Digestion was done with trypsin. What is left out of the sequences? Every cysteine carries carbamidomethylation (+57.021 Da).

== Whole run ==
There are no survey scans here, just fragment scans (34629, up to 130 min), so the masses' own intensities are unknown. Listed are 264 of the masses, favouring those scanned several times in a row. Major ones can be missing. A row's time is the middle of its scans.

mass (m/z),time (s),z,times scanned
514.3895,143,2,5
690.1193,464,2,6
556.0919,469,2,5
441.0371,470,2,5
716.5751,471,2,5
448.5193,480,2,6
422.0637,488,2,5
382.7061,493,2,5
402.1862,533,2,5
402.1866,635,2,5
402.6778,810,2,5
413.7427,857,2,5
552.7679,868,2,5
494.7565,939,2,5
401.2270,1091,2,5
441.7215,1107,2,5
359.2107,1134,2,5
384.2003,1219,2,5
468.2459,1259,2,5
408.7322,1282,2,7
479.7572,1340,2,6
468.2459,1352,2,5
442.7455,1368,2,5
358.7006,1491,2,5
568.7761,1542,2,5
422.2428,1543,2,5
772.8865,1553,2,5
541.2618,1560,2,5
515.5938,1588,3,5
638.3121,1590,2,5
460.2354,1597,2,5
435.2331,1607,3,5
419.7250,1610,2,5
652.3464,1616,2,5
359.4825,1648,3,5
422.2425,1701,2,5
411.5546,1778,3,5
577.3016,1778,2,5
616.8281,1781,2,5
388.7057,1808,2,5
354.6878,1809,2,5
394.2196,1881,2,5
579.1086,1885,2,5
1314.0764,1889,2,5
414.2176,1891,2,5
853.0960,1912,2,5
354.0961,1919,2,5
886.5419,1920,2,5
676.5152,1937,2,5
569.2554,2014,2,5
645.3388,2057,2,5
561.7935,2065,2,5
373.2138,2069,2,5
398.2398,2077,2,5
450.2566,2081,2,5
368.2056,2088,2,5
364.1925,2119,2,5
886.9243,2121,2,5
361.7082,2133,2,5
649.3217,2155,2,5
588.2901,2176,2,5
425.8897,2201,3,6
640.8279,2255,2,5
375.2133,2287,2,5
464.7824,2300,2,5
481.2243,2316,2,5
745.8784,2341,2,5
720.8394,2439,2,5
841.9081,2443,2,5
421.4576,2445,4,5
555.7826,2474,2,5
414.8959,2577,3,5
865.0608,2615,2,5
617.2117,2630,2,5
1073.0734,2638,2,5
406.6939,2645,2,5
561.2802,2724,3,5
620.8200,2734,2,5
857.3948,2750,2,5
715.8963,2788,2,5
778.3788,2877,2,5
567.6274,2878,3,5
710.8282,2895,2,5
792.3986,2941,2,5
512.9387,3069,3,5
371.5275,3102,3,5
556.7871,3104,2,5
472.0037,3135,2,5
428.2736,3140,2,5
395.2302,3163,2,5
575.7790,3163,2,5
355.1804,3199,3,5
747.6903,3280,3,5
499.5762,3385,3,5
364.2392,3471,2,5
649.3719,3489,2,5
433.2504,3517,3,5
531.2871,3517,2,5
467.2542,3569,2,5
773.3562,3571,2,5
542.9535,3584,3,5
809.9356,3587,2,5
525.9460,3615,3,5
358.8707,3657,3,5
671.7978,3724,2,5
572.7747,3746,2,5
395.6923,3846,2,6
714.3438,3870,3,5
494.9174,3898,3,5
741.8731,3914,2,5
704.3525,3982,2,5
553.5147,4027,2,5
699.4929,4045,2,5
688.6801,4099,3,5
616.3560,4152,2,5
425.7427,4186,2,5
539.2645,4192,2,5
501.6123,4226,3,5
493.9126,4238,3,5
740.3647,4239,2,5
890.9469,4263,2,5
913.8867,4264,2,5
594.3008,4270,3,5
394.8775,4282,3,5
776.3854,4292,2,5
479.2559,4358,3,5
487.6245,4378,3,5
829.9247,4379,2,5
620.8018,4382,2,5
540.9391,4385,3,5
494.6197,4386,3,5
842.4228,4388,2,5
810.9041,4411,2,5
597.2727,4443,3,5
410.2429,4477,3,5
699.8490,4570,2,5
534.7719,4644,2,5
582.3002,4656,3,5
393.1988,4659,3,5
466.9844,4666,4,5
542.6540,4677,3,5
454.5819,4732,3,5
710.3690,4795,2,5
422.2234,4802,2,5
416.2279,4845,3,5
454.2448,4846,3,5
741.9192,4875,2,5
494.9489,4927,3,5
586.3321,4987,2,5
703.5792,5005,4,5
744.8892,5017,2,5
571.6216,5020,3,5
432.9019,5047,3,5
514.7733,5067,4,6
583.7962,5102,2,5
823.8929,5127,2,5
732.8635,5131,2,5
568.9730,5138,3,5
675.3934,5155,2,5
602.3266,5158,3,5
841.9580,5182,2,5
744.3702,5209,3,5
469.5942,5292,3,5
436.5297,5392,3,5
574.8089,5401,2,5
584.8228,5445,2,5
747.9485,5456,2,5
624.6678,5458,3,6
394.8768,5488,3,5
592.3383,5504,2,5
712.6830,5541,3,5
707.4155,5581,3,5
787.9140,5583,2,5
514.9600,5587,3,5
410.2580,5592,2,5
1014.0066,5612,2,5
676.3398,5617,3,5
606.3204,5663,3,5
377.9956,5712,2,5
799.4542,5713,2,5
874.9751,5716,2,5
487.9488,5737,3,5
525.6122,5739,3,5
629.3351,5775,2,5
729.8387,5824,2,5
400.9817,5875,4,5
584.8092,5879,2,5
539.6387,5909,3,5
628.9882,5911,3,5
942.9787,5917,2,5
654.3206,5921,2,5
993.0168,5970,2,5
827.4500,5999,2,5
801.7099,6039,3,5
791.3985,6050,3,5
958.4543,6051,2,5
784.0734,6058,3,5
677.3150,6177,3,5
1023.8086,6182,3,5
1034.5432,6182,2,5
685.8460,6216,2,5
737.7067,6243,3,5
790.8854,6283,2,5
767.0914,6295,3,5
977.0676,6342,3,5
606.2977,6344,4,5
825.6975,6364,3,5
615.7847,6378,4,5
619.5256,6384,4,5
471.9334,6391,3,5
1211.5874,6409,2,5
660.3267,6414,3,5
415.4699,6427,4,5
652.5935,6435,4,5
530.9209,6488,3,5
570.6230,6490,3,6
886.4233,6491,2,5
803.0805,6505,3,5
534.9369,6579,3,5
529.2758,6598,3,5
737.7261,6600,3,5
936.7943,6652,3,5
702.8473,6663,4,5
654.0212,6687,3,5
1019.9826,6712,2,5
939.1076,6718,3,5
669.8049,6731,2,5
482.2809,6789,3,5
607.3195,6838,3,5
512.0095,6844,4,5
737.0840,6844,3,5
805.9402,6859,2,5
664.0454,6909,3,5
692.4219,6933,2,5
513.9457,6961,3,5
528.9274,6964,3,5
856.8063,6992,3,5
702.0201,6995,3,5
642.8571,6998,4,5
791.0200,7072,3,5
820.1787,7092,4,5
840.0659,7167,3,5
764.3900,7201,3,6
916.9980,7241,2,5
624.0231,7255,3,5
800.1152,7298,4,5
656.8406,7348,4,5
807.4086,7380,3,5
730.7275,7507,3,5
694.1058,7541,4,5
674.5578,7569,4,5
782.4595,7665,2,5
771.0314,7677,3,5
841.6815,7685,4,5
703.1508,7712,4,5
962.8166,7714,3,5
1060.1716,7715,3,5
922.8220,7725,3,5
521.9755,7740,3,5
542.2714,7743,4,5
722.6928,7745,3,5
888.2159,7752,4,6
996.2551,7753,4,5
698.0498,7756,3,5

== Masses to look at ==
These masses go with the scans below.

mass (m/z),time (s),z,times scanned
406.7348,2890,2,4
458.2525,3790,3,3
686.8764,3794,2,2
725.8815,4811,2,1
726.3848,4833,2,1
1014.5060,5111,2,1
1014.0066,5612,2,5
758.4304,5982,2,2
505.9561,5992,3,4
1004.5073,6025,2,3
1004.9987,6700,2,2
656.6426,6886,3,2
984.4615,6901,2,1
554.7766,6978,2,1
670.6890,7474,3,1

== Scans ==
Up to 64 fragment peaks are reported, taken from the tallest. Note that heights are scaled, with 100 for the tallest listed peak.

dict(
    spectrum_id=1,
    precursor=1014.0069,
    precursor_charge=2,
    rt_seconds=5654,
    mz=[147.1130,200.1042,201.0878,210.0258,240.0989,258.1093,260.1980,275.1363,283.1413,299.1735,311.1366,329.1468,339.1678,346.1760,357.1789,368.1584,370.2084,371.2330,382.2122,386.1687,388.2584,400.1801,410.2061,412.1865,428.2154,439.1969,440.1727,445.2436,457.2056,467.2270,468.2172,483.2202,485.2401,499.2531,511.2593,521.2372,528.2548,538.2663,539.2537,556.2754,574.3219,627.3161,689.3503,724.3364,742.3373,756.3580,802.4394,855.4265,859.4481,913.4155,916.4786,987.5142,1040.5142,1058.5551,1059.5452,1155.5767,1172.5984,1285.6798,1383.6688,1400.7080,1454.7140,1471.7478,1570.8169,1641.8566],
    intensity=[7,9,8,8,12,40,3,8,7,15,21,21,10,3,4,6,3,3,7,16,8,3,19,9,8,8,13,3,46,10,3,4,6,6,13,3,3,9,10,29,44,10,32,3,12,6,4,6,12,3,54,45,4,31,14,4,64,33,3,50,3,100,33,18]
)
First choice: GAEQAVADINAAGGINGEQIK picked at isotope +1 - good, 90%
Assigned peaks: 147.1130 (y1), 260.1980 (y2), 388.2584 (y3), 574.3219 (y5), 258.1093 (b3), 386.1687 (b4), 457.2056 (b5), 556.2754 (b6), 627.3161 (b7), 742.3373 (b8), 855.4265 (b9), 1040.5142 (b11), 371.2330 (y3-NH3), 240.0989 (b3-H2O), 368.1584 (b4-H2O), 439.1969 (b5-H2O), 538.2663 (b6-H2O), 539.2537 (b6-NH3), 724.3364 (b8-H2O), 200.1042 (int AAG), 299.1735 (int QAV), 311.1366 (int AEQ-H2O), 329.1468 (int AEQ), 357.1789 (int AVAD), 370.2084 (int QAVA), 428.2154 (int EQAV)

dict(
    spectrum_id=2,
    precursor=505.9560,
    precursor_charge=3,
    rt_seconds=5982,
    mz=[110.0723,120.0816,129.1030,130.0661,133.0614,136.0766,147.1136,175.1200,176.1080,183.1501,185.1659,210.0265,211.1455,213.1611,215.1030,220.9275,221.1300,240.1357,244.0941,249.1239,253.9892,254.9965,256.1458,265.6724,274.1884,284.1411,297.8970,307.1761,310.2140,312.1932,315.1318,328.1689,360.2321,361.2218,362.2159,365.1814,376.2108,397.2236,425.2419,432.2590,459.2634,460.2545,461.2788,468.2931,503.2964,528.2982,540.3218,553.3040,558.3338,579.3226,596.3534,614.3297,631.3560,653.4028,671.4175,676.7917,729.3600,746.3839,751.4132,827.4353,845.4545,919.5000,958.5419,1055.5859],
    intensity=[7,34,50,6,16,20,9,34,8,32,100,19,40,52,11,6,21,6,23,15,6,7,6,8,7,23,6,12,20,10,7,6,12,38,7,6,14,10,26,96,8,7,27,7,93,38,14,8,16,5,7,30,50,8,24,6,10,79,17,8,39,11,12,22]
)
First choice: VIFTPLVDQAASVR - firm, 99%
Assigned peaks: 175.1200 (y1), 274.1884 (y2), 361.2218 (y3), 432.2590 (y4), 503.2964 (y5), 631.3560 (y6), 746.3839 (y7), 845.4545 (y8), 958.5419 (y9), 1055.5859 (y10), 528.2982 (y10++), 213.1611 (b2), 360.2321 (b3), 461.2788 (b4), 558.3338 (b5), 671.4175 (b6), 614.3297 (y6-NH3), 307.1761 (y6-H2O++), 729.3600 (y7-NH3), 365.1814 (y7-NH3++), 827.4353 (y8-H2O), 540.3218 (b5-H2O), 653.4028 (b6-H2O), 185.1659 (a2), 183.1501 (int PL-CO), 211.1455 (int PL), 215.1030 (int VD), 221.1300 (int FT-CO), 244.0941 (int DQ), 249.1239 (int FT), 310.2140 (int PLV), 312.1932 (int TPL), 315.1318 (int DQA), 425.2419 (int PLVD), 459.2634 (int IFTP), 553.3040 (int PLVDQ), 120.0816 (immonium F)

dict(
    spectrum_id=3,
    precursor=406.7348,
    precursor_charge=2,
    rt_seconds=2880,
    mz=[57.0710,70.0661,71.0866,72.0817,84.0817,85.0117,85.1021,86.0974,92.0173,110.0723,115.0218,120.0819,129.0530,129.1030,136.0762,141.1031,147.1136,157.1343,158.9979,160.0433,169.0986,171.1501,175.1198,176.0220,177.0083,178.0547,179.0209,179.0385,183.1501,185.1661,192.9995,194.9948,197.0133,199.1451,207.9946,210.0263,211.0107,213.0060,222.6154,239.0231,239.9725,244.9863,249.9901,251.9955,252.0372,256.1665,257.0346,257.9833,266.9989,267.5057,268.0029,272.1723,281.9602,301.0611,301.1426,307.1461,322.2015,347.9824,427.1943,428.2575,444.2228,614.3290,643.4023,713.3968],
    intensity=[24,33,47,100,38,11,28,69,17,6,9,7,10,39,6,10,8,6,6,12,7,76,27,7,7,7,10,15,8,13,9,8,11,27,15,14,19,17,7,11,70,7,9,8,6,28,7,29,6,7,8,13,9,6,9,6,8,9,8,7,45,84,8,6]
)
First choice: VVGLPGDR - firm, 98%
Assigned peaks: 175.1198 (y1), 444.2228 (y4), 222.6154 (y4++), 614.3290 (y6), 713.3968 (y7), 199.1451 (b2), 256.1665 (b3), 427.1943 (y4-NH3), 171.1501 (a2), 70.0661 (immonium P), 72.0817 (immonium V), 86.0974 (immonium L/I)

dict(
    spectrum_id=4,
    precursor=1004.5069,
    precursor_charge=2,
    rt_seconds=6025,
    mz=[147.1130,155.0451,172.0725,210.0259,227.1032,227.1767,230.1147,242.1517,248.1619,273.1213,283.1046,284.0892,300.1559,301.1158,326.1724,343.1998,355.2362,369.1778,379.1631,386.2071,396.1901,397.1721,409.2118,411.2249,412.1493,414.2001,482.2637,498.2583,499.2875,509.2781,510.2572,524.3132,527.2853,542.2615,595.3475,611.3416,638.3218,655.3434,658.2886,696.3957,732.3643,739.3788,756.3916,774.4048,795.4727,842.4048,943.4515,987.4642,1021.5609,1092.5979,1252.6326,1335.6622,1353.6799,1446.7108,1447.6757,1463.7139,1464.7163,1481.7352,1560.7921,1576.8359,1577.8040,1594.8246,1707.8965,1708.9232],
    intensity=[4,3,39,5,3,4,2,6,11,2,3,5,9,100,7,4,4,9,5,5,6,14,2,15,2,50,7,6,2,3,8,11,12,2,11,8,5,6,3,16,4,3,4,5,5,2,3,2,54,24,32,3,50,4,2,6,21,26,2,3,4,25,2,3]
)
First choice: NGEILQTCAPEVTALYTK - firm, 99%
Assigned peaks: 147.1130 (y1), 248.1619 (y2), 411.2249 (y3), 524.3132 (y4), 595.3475 (y5), 696.3957 (y6), 1021.5609 (y9), 1092.5979 (y10), 1252.6326 (y11), 1353.6799 (y12), 1481.7352 (y13), 1594.8246 (y14), 1707.8965 (y15), 172.0725 (b2), 301.1158 (b3), 414.2001 (b4), 527.2853 (b5), 655.3434 (b6), 756.3916 (b7), 987.4642 (b9), 1335.6622 (y12-H2O), 1463.7139 (y13-H2O), 1464.7163 (y13-NH3), 732.3643 (y13-H2O++), 1577.8040 (y14-NH3), 155.0451 (b2-NH3), 283.1046 (b3-H2O), 284.0892 (b3-NH3), 396.1901 (b4-H2O), 397.1721 (b4-NH3), 509.2781 (b5-H2O), 510.2572 (b5-NH3), 638.3218 (b6-NH3), 273.1213 (a3), 386.2071 (a4), 499.2875 (a5), 227.1032 (int PE), 227.1767 (int IL), 230.1147 (int QT), 242.1517 (int LQ), 300.1559 (int GEI), 326.1724 (int PEV), 343.1998 (int LQT), 355.2362 (int ILQ), 498.2583 (int PEVTA), 611.3416 (int PEVTAL)

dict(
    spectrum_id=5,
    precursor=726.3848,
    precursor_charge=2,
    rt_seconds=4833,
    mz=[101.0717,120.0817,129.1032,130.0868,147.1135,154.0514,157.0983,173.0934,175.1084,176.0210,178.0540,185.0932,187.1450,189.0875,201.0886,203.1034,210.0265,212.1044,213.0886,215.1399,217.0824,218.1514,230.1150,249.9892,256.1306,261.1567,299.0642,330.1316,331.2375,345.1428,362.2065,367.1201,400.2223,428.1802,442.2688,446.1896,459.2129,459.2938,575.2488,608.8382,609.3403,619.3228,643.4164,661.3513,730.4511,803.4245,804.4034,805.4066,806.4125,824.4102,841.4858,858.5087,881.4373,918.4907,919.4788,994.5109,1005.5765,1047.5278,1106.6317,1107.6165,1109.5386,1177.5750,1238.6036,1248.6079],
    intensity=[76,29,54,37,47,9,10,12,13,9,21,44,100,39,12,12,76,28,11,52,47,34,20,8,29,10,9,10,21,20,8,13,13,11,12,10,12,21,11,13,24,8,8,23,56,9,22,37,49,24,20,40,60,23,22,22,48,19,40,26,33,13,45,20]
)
First choice: SEQTFQSAIQLAK picked at isotope +1 - firm, 99%
Assigned peaks: 147.1135 (y1), 218.1514 (y2), 331.2375 (y3), 459.2938 (y4), 643.4164 (y6), 730.4511 (y7), 858.5087 (y8), 1005.5765 (y9), 1106.6317 (y10), 217.0824 (b2), 345.1428 (b3), 446.1896 (b4), 129.1032 (y1-H2O), 130.0868 (y1-NH3), 442.2688 (y4-NH3), 841.4858 (y8-NH3), 608.8382 (y11-H2O++), 609.3403 (y11-NH3++), 428.1802 (b4-H2O), 575.2488 (b5-H2O), 189.0875 (a2), 400.2223 (int QSAI), 101.0717 (immonium Q), 120.0817 (immonium F)

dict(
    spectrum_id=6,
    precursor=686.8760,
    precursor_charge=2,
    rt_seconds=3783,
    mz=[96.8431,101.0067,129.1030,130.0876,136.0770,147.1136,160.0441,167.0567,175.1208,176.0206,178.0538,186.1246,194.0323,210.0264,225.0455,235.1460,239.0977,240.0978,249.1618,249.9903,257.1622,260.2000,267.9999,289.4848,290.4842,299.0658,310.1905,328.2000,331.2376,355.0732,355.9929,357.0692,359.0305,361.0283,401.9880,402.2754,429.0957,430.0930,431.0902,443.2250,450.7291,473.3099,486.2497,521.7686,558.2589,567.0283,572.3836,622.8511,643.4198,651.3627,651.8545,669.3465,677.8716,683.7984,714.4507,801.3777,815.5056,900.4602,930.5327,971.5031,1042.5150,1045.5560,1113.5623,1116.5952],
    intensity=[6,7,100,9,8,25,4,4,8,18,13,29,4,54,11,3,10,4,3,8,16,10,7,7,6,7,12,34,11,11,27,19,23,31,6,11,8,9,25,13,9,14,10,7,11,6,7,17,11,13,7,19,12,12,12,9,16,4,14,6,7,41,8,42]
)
First choice: AGKADDTAAVAAALK - firm, 99%
Assigned peaks: 147.1136 (y1), 260.2000 (y2), 331.2376 (y3), 402.2754 (y4), 473.3099 (y5), 572.3836 (y6), 643.4198 (y7), 714.4507 (y8), 815.5056 (y9), 930.5327 (y10), 1045.5560 (y11), 1116.5952 (y12), 622.8511 (y13++), 651.3627 (y14++), 257.1622 (b3), 328.2000 (b4), 443.2250 (b5), 558.2589 (b6), 801.3777 (b9), 900.4602 (b10), 450.7291 (b10++), 971.5031 (b11), 486.2497 (b11++), 1042.5150 (b12), 521.7686 (b12++), 1113.5623 (b13), 129.1030 (y1-H2O), 130.0876 (y1-NH3), 310.1905 (b4-H2O), 677.8716 (precursor-H2O++), 186.1246 (int GK)

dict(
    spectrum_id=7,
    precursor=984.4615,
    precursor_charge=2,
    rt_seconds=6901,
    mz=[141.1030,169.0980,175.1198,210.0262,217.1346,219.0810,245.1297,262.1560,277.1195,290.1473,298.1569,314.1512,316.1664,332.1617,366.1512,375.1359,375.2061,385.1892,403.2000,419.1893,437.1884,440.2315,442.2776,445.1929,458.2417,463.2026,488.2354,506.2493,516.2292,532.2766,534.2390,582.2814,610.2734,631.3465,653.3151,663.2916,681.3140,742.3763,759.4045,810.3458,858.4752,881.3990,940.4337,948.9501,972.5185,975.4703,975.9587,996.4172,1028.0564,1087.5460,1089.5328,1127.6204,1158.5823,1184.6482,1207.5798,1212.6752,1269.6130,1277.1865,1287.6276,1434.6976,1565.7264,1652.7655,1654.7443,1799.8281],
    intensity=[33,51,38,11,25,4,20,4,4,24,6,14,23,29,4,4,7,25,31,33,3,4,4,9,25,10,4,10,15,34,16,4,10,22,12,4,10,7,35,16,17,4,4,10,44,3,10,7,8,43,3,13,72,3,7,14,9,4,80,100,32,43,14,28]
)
First choice: APFSMFEADNVQVIEDR - firm, 99%
Assigned peaks: 175.1198 (y1), 290.1473 (y2), 419.1893 (y3), 532.2766 (y4), 631.3465 (y5), 759.4045 (y6), 858.4752 (y7), 972.5185 (y8), 1087.5460 (y9), 1158.5823 (y10), 1287.6276 (y11), 1434.6976 (y12), 1565.7264 (y13), 1652.7655 (y14), 1799.8281 (y15), 948.9501 (y16++), 169.0980 (b2), 316.1664 (b3), 403.2000 (b4), 534.2390 (b5), 681.3140 (b6), 810.3458 (b7), 881.3990 (b8), 996.4172 (b9), 742.3763 (y6-NH3), 1269.6130 (y11-H2O), 940.4337 (y16-NH3++), 298.1569 (b3-H2O), 385.1892 (b4-H2O), 516.2292 (b5-H2O), 663.2916 (b6-H2O), 141.1030 (a2), 375.2061 (a4), 506.2493 (a5), 653.3151 (a6), 975.4703 (precursor-H2O++), 975.9587 (precursor-NH3++), 217.1346 (int PF-CO), 219.0810 (int SM), 245.1297 (int PF), 277.1195 (int FE), 314.1512 (int PFS-H2O), 332.1617 (int PFS), 366.1512 (int FSM), 463.2026 (int PFSM), 610.2734 (int PFSMF)

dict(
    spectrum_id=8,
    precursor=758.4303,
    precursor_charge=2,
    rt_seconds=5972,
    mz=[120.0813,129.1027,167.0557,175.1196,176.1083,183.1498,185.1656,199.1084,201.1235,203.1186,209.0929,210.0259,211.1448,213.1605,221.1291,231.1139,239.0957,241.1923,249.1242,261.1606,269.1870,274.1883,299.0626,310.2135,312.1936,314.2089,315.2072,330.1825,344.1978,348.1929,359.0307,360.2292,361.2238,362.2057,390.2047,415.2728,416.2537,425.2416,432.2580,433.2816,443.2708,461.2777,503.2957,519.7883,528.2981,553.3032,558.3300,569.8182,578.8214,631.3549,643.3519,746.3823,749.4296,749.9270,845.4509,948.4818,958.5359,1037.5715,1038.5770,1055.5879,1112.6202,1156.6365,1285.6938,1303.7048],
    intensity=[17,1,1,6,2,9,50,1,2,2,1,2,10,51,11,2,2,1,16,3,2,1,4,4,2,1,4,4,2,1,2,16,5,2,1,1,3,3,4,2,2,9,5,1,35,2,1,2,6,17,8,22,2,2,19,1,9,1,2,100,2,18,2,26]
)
Same neutral mass as scan 2, at another charge and at about the same time. The peaks in common include that scan's y4, y5, y6, y7, y8, y9, y10 and y10++.
First choice: VIFTPLVDQAASVR - firm, 99%
Assigned peaks: 175.1196 (y1), 274.1883 (y2), 361.2238 (y3), 432.2580 (y4), 503.2957 (y5), 631.3549 (y6), 746.3823 (y7), 845.4509 (y8), 958.5359 (y9), 1055.5879 (y10), 528.2981 (y10++), 1156.6365 (y11), 578.8214 (y11++), 1303.7048 (y12), 213.1605 (b2), 360.2292 (b3), 461.2777 (b4), 558.3300 (b5), 344.1978 (y3-NH3), 1037.5715 (y10-H2O), 519.7883 (y10-NH3++), 569.8182 (y11-H2O++), 1285.6938 (y12-H2O), 643.3519 (y12-H2O++), 443.2708 (b4-H2O), 185.1656 (a2), 433.2816 (a4), 749.4296 (precursor-H2O++), 749.9270 (precursor-NH3++), 183.1498 (int PL-CO), 199.1084 (int TP), 211.1448 (int PL), 221.1291 (int FT-CO), 231.1139 (int FT-H2O), 249.1242 (int FT), 261.1606 (int IF), 310.2135 (int PLV), 312.1936 (int TPL), 362.2057 (int IFT), 425.2416 (int PLVD), 553.3032 (int PLVDQ), 120.0813 (immonium F)

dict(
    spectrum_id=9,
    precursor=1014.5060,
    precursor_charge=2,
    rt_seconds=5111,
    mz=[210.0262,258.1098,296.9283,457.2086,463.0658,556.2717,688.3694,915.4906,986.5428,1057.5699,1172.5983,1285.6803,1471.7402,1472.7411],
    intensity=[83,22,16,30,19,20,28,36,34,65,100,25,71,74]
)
First choice: unassigned

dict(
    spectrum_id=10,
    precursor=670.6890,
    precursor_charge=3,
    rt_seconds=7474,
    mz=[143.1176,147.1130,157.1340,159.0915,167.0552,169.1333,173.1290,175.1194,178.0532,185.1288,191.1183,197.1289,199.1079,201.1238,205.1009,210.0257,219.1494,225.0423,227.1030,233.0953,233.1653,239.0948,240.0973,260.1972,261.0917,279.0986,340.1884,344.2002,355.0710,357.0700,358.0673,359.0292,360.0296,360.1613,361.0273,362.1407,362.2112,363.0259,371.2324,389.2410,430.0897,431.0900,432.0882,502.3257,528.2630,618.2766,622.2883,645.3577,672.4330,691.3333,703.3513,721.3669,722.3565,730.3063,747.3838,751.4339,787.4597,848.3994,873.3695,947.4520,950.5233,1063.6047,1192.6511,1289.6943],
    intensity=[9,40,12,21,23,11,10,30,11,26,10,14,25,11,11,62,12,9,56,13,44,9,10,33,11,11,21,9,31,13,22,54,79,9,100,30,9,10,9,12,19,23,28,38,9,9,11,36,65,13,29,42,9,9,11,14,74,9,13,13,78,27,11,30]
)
First choice: LFTMEVPEIYDGIIEIK - firm, 99%
Assigned peaks: 147.1130 (y1), 260.1972 (y2), 389.2410 (y3), 502.3257 (y4), 672.4330 (y6), 787.4597 (y7), 950.5233 (y8), 1063.6047 (y9), 1192.6511 (y10), 1289.6943 (y11), 645.3577 (y11++), 362.2112 (b3), 622.2883 (b5), 721.3669 (b6), 947.4520 (b8), 371.2324 (y3-H2O), 344.2002 (b3-H2O), 703.3513 (b6-H2O), 233.1653 (a2), 340.1884 (int PEI), 360.1613 (int MEV), 362.1407 (int TME), 618.2766 (int PEIYD)

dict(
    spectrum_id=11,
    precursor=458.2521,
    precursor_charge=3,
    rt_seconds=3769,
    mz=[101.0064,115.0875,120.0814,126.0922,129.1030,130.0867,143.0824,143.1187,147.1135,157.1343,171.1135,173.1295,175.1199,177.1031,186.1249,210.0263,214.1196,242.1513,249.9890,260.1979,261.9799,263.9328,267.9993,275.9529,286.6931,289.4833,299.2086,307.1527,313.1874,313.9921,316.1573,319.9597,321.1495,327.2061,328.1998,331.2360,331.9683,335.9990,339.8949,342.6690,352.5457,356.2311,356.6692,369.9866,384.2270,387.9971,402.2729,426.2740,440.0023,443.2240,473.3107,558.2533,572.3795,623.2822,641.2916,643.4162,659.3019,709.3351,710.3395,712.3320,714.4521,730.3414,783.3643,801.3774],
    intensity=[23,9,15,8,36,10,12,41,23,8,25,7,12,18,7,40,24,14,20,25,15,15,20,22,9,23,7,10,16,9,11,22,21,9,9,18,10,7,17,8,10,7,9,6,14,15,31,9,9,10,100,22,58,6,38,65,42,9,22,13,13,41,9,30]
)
Same neutral mass as scan 6, at another charge and at about the same time. The peaks in common include scan 6's y1, y2, y3, y4, y5, y6, y7 and y8.
First choice: AGKADDTAAVAAALK - firm, 99%
Assigned peaks: 147.1135 (y1), 260.1979 (y2), 331.2360 (y3), 402.2729 (y4), 473.3107 (y5), 572.3795 (y6), 286.6931 (y6++), 643.4162 (y7), 714.4521 (y8), 328.1998 (b4), 443.2240 (b5), 558.2533 (b6), 659.3019 (b7), 730.3414 (b8), 801.3774 (b9), 129.1030 (y1-H2O), 130.0867 (y1-NH3), 641.2916 (b7-H2O), 321.1495 (b7-H2O++), 712.3320 (b8-H2O), 356.6692 (b8-H2O++), 783.3643 (b9-H2O), 115.0875 (int AA-CO), 143.0824 (int AA), 143.1187 (int AV-CO), 171.1135 (int AV), 186.1249 (int GK), 214.1196 (int AAA), 242.1513 (int AAV), 313.1874 (int AAVA), 327.2061 (int AAAL)

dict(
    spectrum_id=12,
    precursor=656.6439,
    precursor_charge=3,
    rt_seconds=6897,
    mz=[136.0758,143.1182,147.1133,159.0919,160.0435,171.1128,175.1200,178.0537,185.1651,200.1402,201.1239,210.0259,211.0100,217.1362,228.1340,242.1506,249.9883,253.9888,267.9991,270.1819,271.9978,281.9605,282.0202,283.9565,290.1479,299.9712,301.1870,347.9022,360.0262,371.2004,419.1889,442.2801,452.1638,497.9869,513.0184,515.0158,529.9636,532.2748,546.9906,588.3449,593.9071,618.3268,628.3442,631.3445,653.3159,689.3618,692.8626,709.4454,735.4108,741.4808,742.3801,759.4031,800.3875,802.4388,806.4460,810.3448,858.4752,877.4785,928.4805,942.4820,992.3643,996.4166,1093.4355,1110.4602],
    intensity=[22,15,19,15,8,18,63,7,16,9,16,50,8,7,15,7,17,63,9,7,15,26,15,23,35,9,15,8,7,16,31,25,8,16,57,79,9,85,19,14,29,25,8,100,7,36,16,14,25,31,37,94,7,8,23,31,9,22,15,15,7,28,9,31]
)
The same neutral mass as scan 7, at another charge and at about the same time. The peaks in common include scan 7's b9, y1, y2, y3, y4, y5, y6 and y7.
First choice: APFSMFEADNVQVIEDR - firm, 99%
Assigned peaks: 175.1200 (y1), 290.1479 (y2), 419.1889 (y3), 532.2748 (y4), 631.3445 (y5), 759.4031 (y6), 858.4752 (y7), 810.3448 (b7), 996.4166 (b9), 1110.4602 (b10), 742.3801 (y6-NH3), 371.2004 (y6-H2O++), 1093.4355 (b10-NH3)
Another precursor seems to contribute: CDVSNEESAVAAFAEVAAK, 3+, precursor 656.64. Ions: 147.1133 (y1), 735.4108 (y7), 806.4460 (y8), 877.4785 (y9), 992.3643 (b9)

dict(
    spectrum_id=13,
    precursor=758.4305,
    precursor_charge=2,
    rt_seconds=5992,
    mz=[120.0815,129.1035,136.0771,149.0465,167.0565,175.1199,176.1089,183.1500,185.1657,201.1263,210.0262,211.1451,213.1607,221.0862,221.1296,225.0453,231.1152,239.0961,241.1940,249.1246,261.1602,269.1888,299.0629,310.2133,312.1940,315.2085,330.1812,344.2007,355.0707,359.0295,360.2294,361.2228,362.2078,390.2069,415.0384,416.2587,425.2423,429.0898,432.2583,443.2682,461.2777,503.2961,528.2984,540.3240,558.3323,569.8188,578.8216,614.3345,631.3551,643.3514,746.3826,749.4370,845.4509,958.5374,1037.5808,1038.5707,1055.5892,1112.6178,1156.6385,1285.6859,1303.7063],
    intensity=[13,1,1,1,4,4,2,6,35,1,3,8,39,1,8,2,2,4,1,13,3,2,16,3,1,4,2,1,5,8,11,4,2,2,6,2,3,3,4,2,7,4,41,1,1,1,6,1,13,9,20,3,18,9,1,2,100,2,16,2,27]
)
Same neutral mass as scan 2, in a different charge state and at about the same time. Recurring here: scan 2's y4, y5, y6, y7, y8, y9, y10 and y10++.
First choice: VIFTPLVDQAASVR - firm, 99%
Assigned peaks: 175.1199 (y1), 361.2228 (y3), 432.2583 (y4), 503.2961 (y5), 631.3551 (y6), 746.3826 (y7), 845.4509 (y8), 958.5374 (y9), 1055.5892 (y10), 528.2984 (y10++), 1156.6385 (y11), 578.8216 (y11++), 1303.7063 (y12), 213.1607 (b2), 360.2294 (b3), 461.2777 (b4), 558.3323 (b5), 614.3345 (y6-NH3), 1037.5808 (y10-H2O), 1038.5707 (y10-NH3), 569.8188 (y11-H2O++), 1285.6859 (y12-H2O), 643.3514 (y12-H2O++), 443.2682 (b4-H2O), 540.3240 (b5-H2O), 185.1657 (a2), 183.1500 (int PL-CO), 211.1451 (int PL), 221.1296 (int FT-CO), 231.1152 (int FT-H2O), 249.1246 (int FT), 261.1602 (int IF), 310.2133 (int PLV), 312.1940 (int TPL), 344.2007 (int IFT-H2O), 362.2078 (int IFT), 425.2423 (int PLVD), 120.0815 (immonium F)

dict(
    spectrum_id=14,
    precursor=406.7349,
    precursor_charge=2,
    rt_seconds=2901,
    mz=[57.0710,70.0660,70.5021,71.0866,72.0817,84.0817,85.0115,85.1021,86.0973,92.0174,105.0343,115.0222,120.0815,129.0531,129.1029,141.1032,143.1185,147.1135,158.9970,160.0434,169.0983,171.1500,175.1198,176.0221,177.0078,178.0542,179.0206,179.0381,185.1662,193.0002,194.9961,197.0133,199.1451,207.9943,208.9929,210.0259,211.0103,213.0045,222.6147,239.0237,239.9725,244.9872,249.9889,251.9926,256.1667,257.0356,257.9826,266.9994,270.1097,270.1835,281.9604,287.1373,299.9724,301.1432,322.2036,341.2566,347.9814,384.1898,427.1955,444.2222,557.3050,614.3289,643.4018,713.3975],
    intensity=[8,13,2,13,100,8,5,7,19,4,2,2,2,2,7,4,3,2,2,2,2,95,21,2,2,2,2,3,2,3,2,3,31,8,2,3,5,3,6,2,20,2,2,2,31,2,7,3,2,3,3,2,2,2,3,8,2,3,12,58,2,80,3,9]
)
The same precursor as scan 3 and at about the same time. Shared peaks include that scan's b2, b3, y1, y4, y4++, y6 and y7.
First choice: VVGLPGDR - firm, 99%
Assigned peaks: 175.1198 (y1), 444.2222 (y4), 222.6147 (y4++), 557.3050 (y5), 614.3289 (y6), 713.3975 (y7), 199.1451 (b2), 256.1667 (b3), 427.1955 (y4-NH3), 171.1500 (a2), 270.1097 (int PGD), 270.1835 (int VGL), 70.0660 (immonium P), 72.0817 (immonium V), 86.0973 (immonium L/I)

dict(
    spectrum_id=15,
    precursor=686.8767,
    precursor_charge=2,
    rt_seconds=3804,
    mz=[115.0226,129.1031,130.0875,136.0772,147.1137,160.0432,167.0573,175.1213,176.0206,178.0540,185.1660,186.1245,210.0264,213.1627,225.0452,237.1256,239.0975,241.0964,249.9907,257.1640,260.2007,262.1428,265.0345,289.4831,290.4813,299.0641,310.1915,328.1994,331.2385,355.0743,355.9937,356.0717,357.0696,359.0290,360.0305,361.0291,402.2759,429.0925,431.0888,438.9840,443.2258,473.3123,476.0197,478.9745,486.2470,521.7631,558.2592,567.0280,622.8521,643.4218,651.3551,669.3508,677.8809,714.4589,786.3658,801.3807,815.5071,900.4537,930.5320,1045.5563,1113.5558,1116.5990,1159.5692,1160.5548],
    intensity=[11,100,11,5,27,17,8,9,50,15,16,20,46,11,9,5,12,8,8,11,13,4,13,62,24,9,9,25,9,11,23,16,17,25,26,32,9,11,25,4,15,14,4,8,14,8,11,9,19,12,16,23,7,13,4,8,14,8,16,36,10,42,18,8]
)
Same precursor as scan 6 and at about the same time. Shared peaks include scan 6's y7, y8, y9, y10, y11, y12, y13++ and y14++.
First choice: AGKADDTAAVAAALK - firm, 99%
Assigned peaks: 147.1137 (y1), 260.2007 (y2), 331.2385 (y3), 402.2759 (y4), 473.3123 (y5), 643.4218 (y7), 714.4589 (y8), 815.5071 (y9), 930.5320 (y10), 1045.5563 (y11), 1116.5990 (y12), 622.8521 (y13++), 651.3551 (y14++), 257.1640 (b3), 328.1994 (b4), 443.2258 (b5), 558.2592 (b6), 801.3807 (b9), 900.4537 (b10), 486.2470 (b11++), 521.7631 (b12++), 1113.5558 (b13), 129.1031 (y1-H2O), 130.0875 (y1-NH3), 310.1915 (b4-H2O), 677.8809 (precursor-H2O++)

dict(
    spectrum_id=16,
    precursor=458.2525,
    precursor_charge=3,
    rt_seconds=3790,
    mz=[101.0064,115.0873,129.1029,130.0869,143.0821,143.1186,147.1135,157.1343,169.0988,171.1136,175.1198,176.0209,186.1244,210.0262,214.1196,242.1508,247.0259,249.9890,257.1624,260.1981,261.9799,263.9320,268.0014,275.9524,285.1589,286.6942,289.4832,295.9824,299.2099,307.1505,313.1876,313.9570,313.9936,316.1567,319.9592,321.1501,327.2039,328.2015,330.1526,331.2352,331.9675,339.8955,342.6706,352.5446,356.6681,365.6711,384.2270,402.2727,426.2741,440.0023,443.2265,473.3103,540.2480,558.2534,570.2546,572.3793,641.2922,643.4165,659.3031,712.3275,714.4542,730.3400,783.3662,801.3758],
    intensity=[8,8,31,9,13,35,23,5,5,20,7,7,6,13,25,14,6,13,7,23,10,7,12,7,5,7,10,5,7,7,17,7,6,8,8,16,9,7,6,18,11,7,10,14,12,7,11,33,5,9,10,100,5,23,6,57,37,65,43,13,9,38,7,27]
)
The same precursor as scan 11 and at about the same time. The peaks in common include that scan's y2, y3, y4, y5, y6, y6++, y7 and y8.
First choice: AGKADDTAAVAAALK - firm, 99%
Assigned peaks: 147.1135 (y1), 260.1981 (y2), 331.2352 (y3), 402.2727 (y4), 473.3103 (y5), 572.3793 (y6), 286.6942 (y6++), 643.4165 (y7), 714.4542 (y8), 257.1624 (b3), 328.2015 (b4), 443.2265 (b5), 558.2534 (b6), 659.3031 (b7), 330.1526 (b7++), 730.3400 (b8), 365.6711 (b8++), 801.3758 (b9), 129.1029 (y1-H2O), 130.0869 (y1-NH3), 540.2480 (b6-H2O), 641.2922 (b7-H2O), 321.1501 (b7-H2O++), 712.3275 (b8-H2O), 356.6681 (b8-H2O++), 783.3662 (b9-H2O), 115.0873 (int AA-CO), 143.0821 (int AA), 143.1186 (int AV-CO), 171.1136 (int AV), 186.1244 (int GK), 214.1196 (int AAA), 242.1508 (int AAV), 313.1876 (int AAVA), 327.2039 (int AAAL)

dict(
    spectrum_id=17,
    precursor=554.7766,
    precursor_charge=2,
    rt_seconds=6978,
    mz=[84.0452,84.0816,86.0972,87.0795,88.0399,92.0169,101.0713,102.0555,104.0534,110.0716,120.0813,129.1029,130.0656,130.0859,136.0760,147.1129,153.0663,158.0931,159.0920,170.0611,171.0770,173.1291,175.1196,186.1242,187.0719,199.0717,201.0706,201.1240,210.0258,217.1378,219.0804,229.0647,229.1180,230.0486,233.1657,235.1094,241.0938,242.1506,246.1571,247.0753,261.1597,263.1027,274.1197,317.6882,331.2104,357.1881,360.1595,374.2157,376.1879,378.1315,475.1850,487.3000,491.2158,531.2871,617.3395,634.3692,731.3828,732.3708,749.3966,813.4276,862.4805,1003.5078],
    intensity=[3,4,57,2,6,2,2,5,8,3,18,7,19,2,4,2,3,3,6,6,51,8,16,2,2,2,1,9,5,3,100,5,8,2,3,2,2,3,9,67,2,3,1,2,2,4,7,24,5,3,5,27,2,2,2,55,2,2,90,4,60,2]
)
First choice: DMLDFIQAR - firm, 99%
Assigned peaks: 175.1196 (y1), 246.1571 (y2), 374.2157 (y3), 487.3000 (y4), 634.3692 (y5), 317.6882 (y5++), 749.3966 (y6), 862.4805 (y7), 247.0753 (b2), 360.1595 (b3), 475.1850 (b4), 158.0931 (y1-NH3), 357.1881 (y3-NH3), 617.3395 (y5-NH3), 731.3828 (y6-H2O), 732.3708 (y6-NH3), 229.0647 (b2-H2O), 88.0399 (a1), 219.0804 (a2), 201.1240 (int LD-CO), 229.1180 (int LD), 233.1657 (int FI-CO), 235.1094 (int DF-CO), 242.1506 (int IQ), 261.1597 (int FI), 263.1027 (int DF), 376.1879 (int LDF), 84.0452 (immonium Q-NH3), 86.0972 (immonium L/I), 101.0713 (immonium Q), 104.0534 (immonium M), 120.0813 (immonium F)

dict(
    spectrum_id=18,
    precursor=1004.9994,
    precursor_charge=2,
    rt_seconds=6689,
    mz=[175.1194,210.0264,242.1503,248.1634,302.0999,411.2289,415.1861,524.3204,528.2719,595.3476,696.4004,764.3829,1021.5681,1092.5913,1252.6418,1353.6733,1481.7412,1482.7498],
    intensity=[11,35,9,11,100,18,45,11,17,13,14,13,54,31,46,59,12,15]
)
Compared with scan 4, the neutral mass is about 0.99 Da heavier. Shared peaks include scan 4's y4, y5, y6, y9, y10, y11, y12 and y13. Moved by the same mass: scan 4's b3 to 302.0999, b4 to 415.1861, b5 to 528.2719.
First choice: N[Deamidated]GEILQTCAPEVTALYTK - firm, 98%
Assigned peaks: 248.1634 (y2), 411.2289 (y3), 524.3204 (y4), 595.3476 (y5), 696.4004 (y6), 1021.5681 (y9), 1092.5913 (y10), 1252.6418 (y11), 1353.6733 (y12), 1481.7412 (y13), 302.0999 (b3), 415.1861 (b4), 528.2719 (b5), 242.1503 (int LQ), 1482.7498 (y13 iso1)

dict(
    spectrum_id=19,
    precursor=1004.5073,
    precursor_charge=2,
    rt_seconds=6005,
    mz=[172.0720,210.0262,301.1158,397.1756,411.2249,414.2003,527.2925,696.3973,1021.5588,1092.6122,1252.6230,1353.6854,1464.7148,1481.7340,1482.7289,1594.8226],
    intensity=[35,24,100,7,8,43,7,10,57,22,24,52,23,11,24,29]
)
Same precursor as scan 4 and at about the same time. Recurring here: that scan's y3, y6, y9, y10, y11, y12, y13 and y14.
First choice: NGEILQTCAPEVTALYTK - firm, 99%
Assigned peaks: 411.2249 (y3), 696.3973 (y6), 1021.5588 (y9), 1092.6122 (y10), 1252.6230 (y11), 1353.6854 (y12), 1481.7340 (y13), 1594.8226 (y14), 172.0720 (b2), 301.1158 (b3), 414.2003 (b4), 527.2925 (b5), 1464.7148 (y13-NH3), 397.1756 (b4-NH3)

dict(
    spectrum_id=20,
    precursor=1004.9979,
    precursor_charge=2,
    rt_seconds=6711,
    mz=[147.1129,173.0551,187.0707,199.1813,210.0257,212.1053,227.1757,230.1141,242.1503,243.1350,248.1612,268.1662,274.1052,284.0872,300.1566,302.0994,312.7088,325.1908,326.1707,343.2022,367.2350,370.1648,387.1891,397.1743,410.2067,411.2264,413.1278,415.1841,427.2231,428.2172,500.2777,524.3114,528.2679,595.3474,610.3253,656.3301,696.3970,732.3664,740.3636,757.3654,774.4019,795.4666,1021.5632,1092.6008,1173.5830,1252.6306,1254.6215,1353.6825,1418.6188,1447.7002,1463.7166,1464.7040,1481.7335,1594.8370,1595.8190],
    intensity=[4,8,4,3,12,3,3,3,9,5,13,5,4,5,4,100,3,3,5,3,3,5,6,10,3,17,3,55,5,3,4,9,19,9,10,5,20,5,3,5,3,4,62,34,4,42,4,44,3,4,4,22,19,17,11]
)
The same precursor as scan 18 and at about the same time. Shared peaks include that scan's y4, y5, y6, y9, y10, y11, y12 and y13.
First choice: N[Deamidated]GEILQTCAPEVTALYTK - firm, 98%
Assigned peaks: 147.1129 (y1), 248.1612 (y2), 411.2264 (y3), 524.3114 (y4), 595.3474 (y5), 696.3970 (y6), 795.4666 (y7), 1021.5632 (y9), 1092.6008 (y10), 1252.6306 (y11), 1353.6825 (y12), 1481.7335 (y13), 1594.8370 (y14), 173.0551 (b2), 302.0994 (b3), 415.1841 (b4), 528.2679 (b5), 656.3301 (b6), 1463.7166 (y13-H2O), 1464.7040 (y13-NH3), 732.3664 (y13-H2O++), 284.0872 (b3-H2O), 397.1743 (b4-H2O), 274.1052 (a3), 387.1891 (a4), 500.2777 (a5), 187.0707 (int GE), 199.1813 (int IL-CO), 212.1053 (int QT-H2O), 227.1757 (int IL), 230.1141 (int QT), 242.1503 (int LQ), 243.1350 (int EI), 300.1566 (int GEI), 325.1908 (int LQT-H2O), 326.1707 (int PEV), 343.2022 (int LQT), 427.2231 (int PEVT)

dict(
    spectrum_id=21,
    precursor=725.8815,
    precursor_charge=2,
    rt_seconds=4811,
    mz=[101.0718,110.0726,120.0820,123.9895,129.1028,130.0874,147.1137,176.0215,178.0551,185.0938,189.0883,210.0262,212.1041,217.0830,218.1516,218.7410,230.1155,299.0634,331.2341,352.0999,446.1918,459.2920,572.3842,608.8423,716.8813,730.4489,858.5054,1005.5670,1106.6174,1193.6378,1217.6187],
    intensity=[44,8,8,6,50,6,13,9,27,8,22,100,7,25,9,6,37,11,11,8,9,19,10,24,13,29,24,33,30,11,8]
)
First choice: SEQTFQSAIQLAK - firm, 99%
Assigned peaks: 147.1137 (y1), 218.1516 (y2), 331.2341 (y3), 459.2920 (y4), 572.3842 (y5), 730.4489 (y7), 858.5054 (y8), 1005.5670 (y9), 1106.6174 (y10), 217.0830 (b2), 446.1918 (b4), 129.1028 (y1-H2O), 130.0874 (y1-NH3), 608.8423 (y11-H2O++), 189.0883 (a2), 716.8813 (precursor-H2O++), 212.1041 (int QT-H2O), 230.1155 (int QT), 101.0718 (immonium Q), 120.0820 (immonium F)

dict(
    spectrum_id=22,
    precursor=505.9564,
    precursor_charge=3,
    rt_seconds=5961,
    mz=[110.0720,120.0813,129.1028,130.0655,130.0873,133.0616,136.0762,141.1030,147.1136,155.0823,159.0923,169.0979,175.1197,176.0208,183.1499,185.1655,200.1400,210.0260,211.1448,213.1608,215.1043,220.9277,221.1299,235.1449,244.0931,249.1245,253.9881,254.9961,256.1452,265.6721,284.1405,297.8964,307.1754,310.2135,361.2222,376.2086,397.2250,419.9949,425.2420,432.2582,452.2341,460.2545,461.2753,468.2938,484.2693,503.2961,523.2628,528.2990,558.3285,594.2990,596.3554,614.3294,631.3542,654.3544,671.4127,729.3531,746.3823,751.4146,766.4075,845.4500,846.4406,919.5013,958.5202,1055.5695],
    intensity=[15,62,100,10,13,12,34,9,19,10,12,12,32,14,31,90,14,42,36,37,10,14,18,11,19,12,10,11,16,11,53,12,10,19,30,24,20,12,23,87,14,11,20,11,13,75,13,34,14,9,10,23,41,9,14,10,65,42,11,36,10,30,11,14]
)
The same neutral mass as scan 13, at another charge. The peaks in common include that scan's y1, y3, y4, y5, y6, y7, y8 and y10++.
First choice: VIFTPLVDQAASVR - firm, 99%
Assigned peaks: 175.1197 (y1), 361.2222 (y3), 432.2582 (y4), 503.2961 (y5), 631.3542 (y6), 746.3823 (y7), 845.4500 (y8), 528.2990 (y10++), 213.1608 (b2), 461.2753 (b4), 558.3285 (b5), 671.4127 (b6), 614.3294 (y6-NH3), 307.1754 (y6-H2O++), 729.3531 (y7-NH3), 185.1655 (a2), 183.1499 (int PL-CO), 211.1448 (int PL), 215.1043 (int VD), 221.1299 (int FT-CO), 244.0931 (int DQ), 249.1245 (int FT), 310.2135 (int PLV), 425.2420 (int PLVD), 120.0813 (immonium F)

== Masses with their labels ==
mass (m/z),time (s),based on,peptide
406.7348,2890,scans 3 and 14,VVGLPGDR
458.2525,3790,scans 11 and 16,AGKADDTAAVAAALK
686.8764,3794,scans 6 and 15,AGKADDTAAVAAALK
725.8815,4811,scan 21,SEQTFQSAIQLAK
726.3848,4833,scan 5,SEQTFQSAIQLAK picked at isotope +1
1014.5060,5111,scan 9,unknown
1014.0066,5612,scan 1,GAEQAVADINAAGGINGEQIK picked at isotope +1
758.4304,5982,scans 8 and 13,VIFTPLVDQAASVR
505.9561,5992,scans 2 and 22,VIFTPLVDQAASVR
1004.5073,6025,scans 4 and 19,NGEILQTCAPEVTALYTK
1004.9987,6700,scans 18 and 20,N[Deamidated]GEILQTCAPEVTALYTK
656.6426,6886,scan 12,APFSMFEADNVQVIEDR
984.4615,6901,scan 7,APFSMFEADNVQVIEDR
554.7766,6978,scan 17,DMLDFIQAR
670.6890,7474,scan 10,LFTMEVPEIYDGIIEIK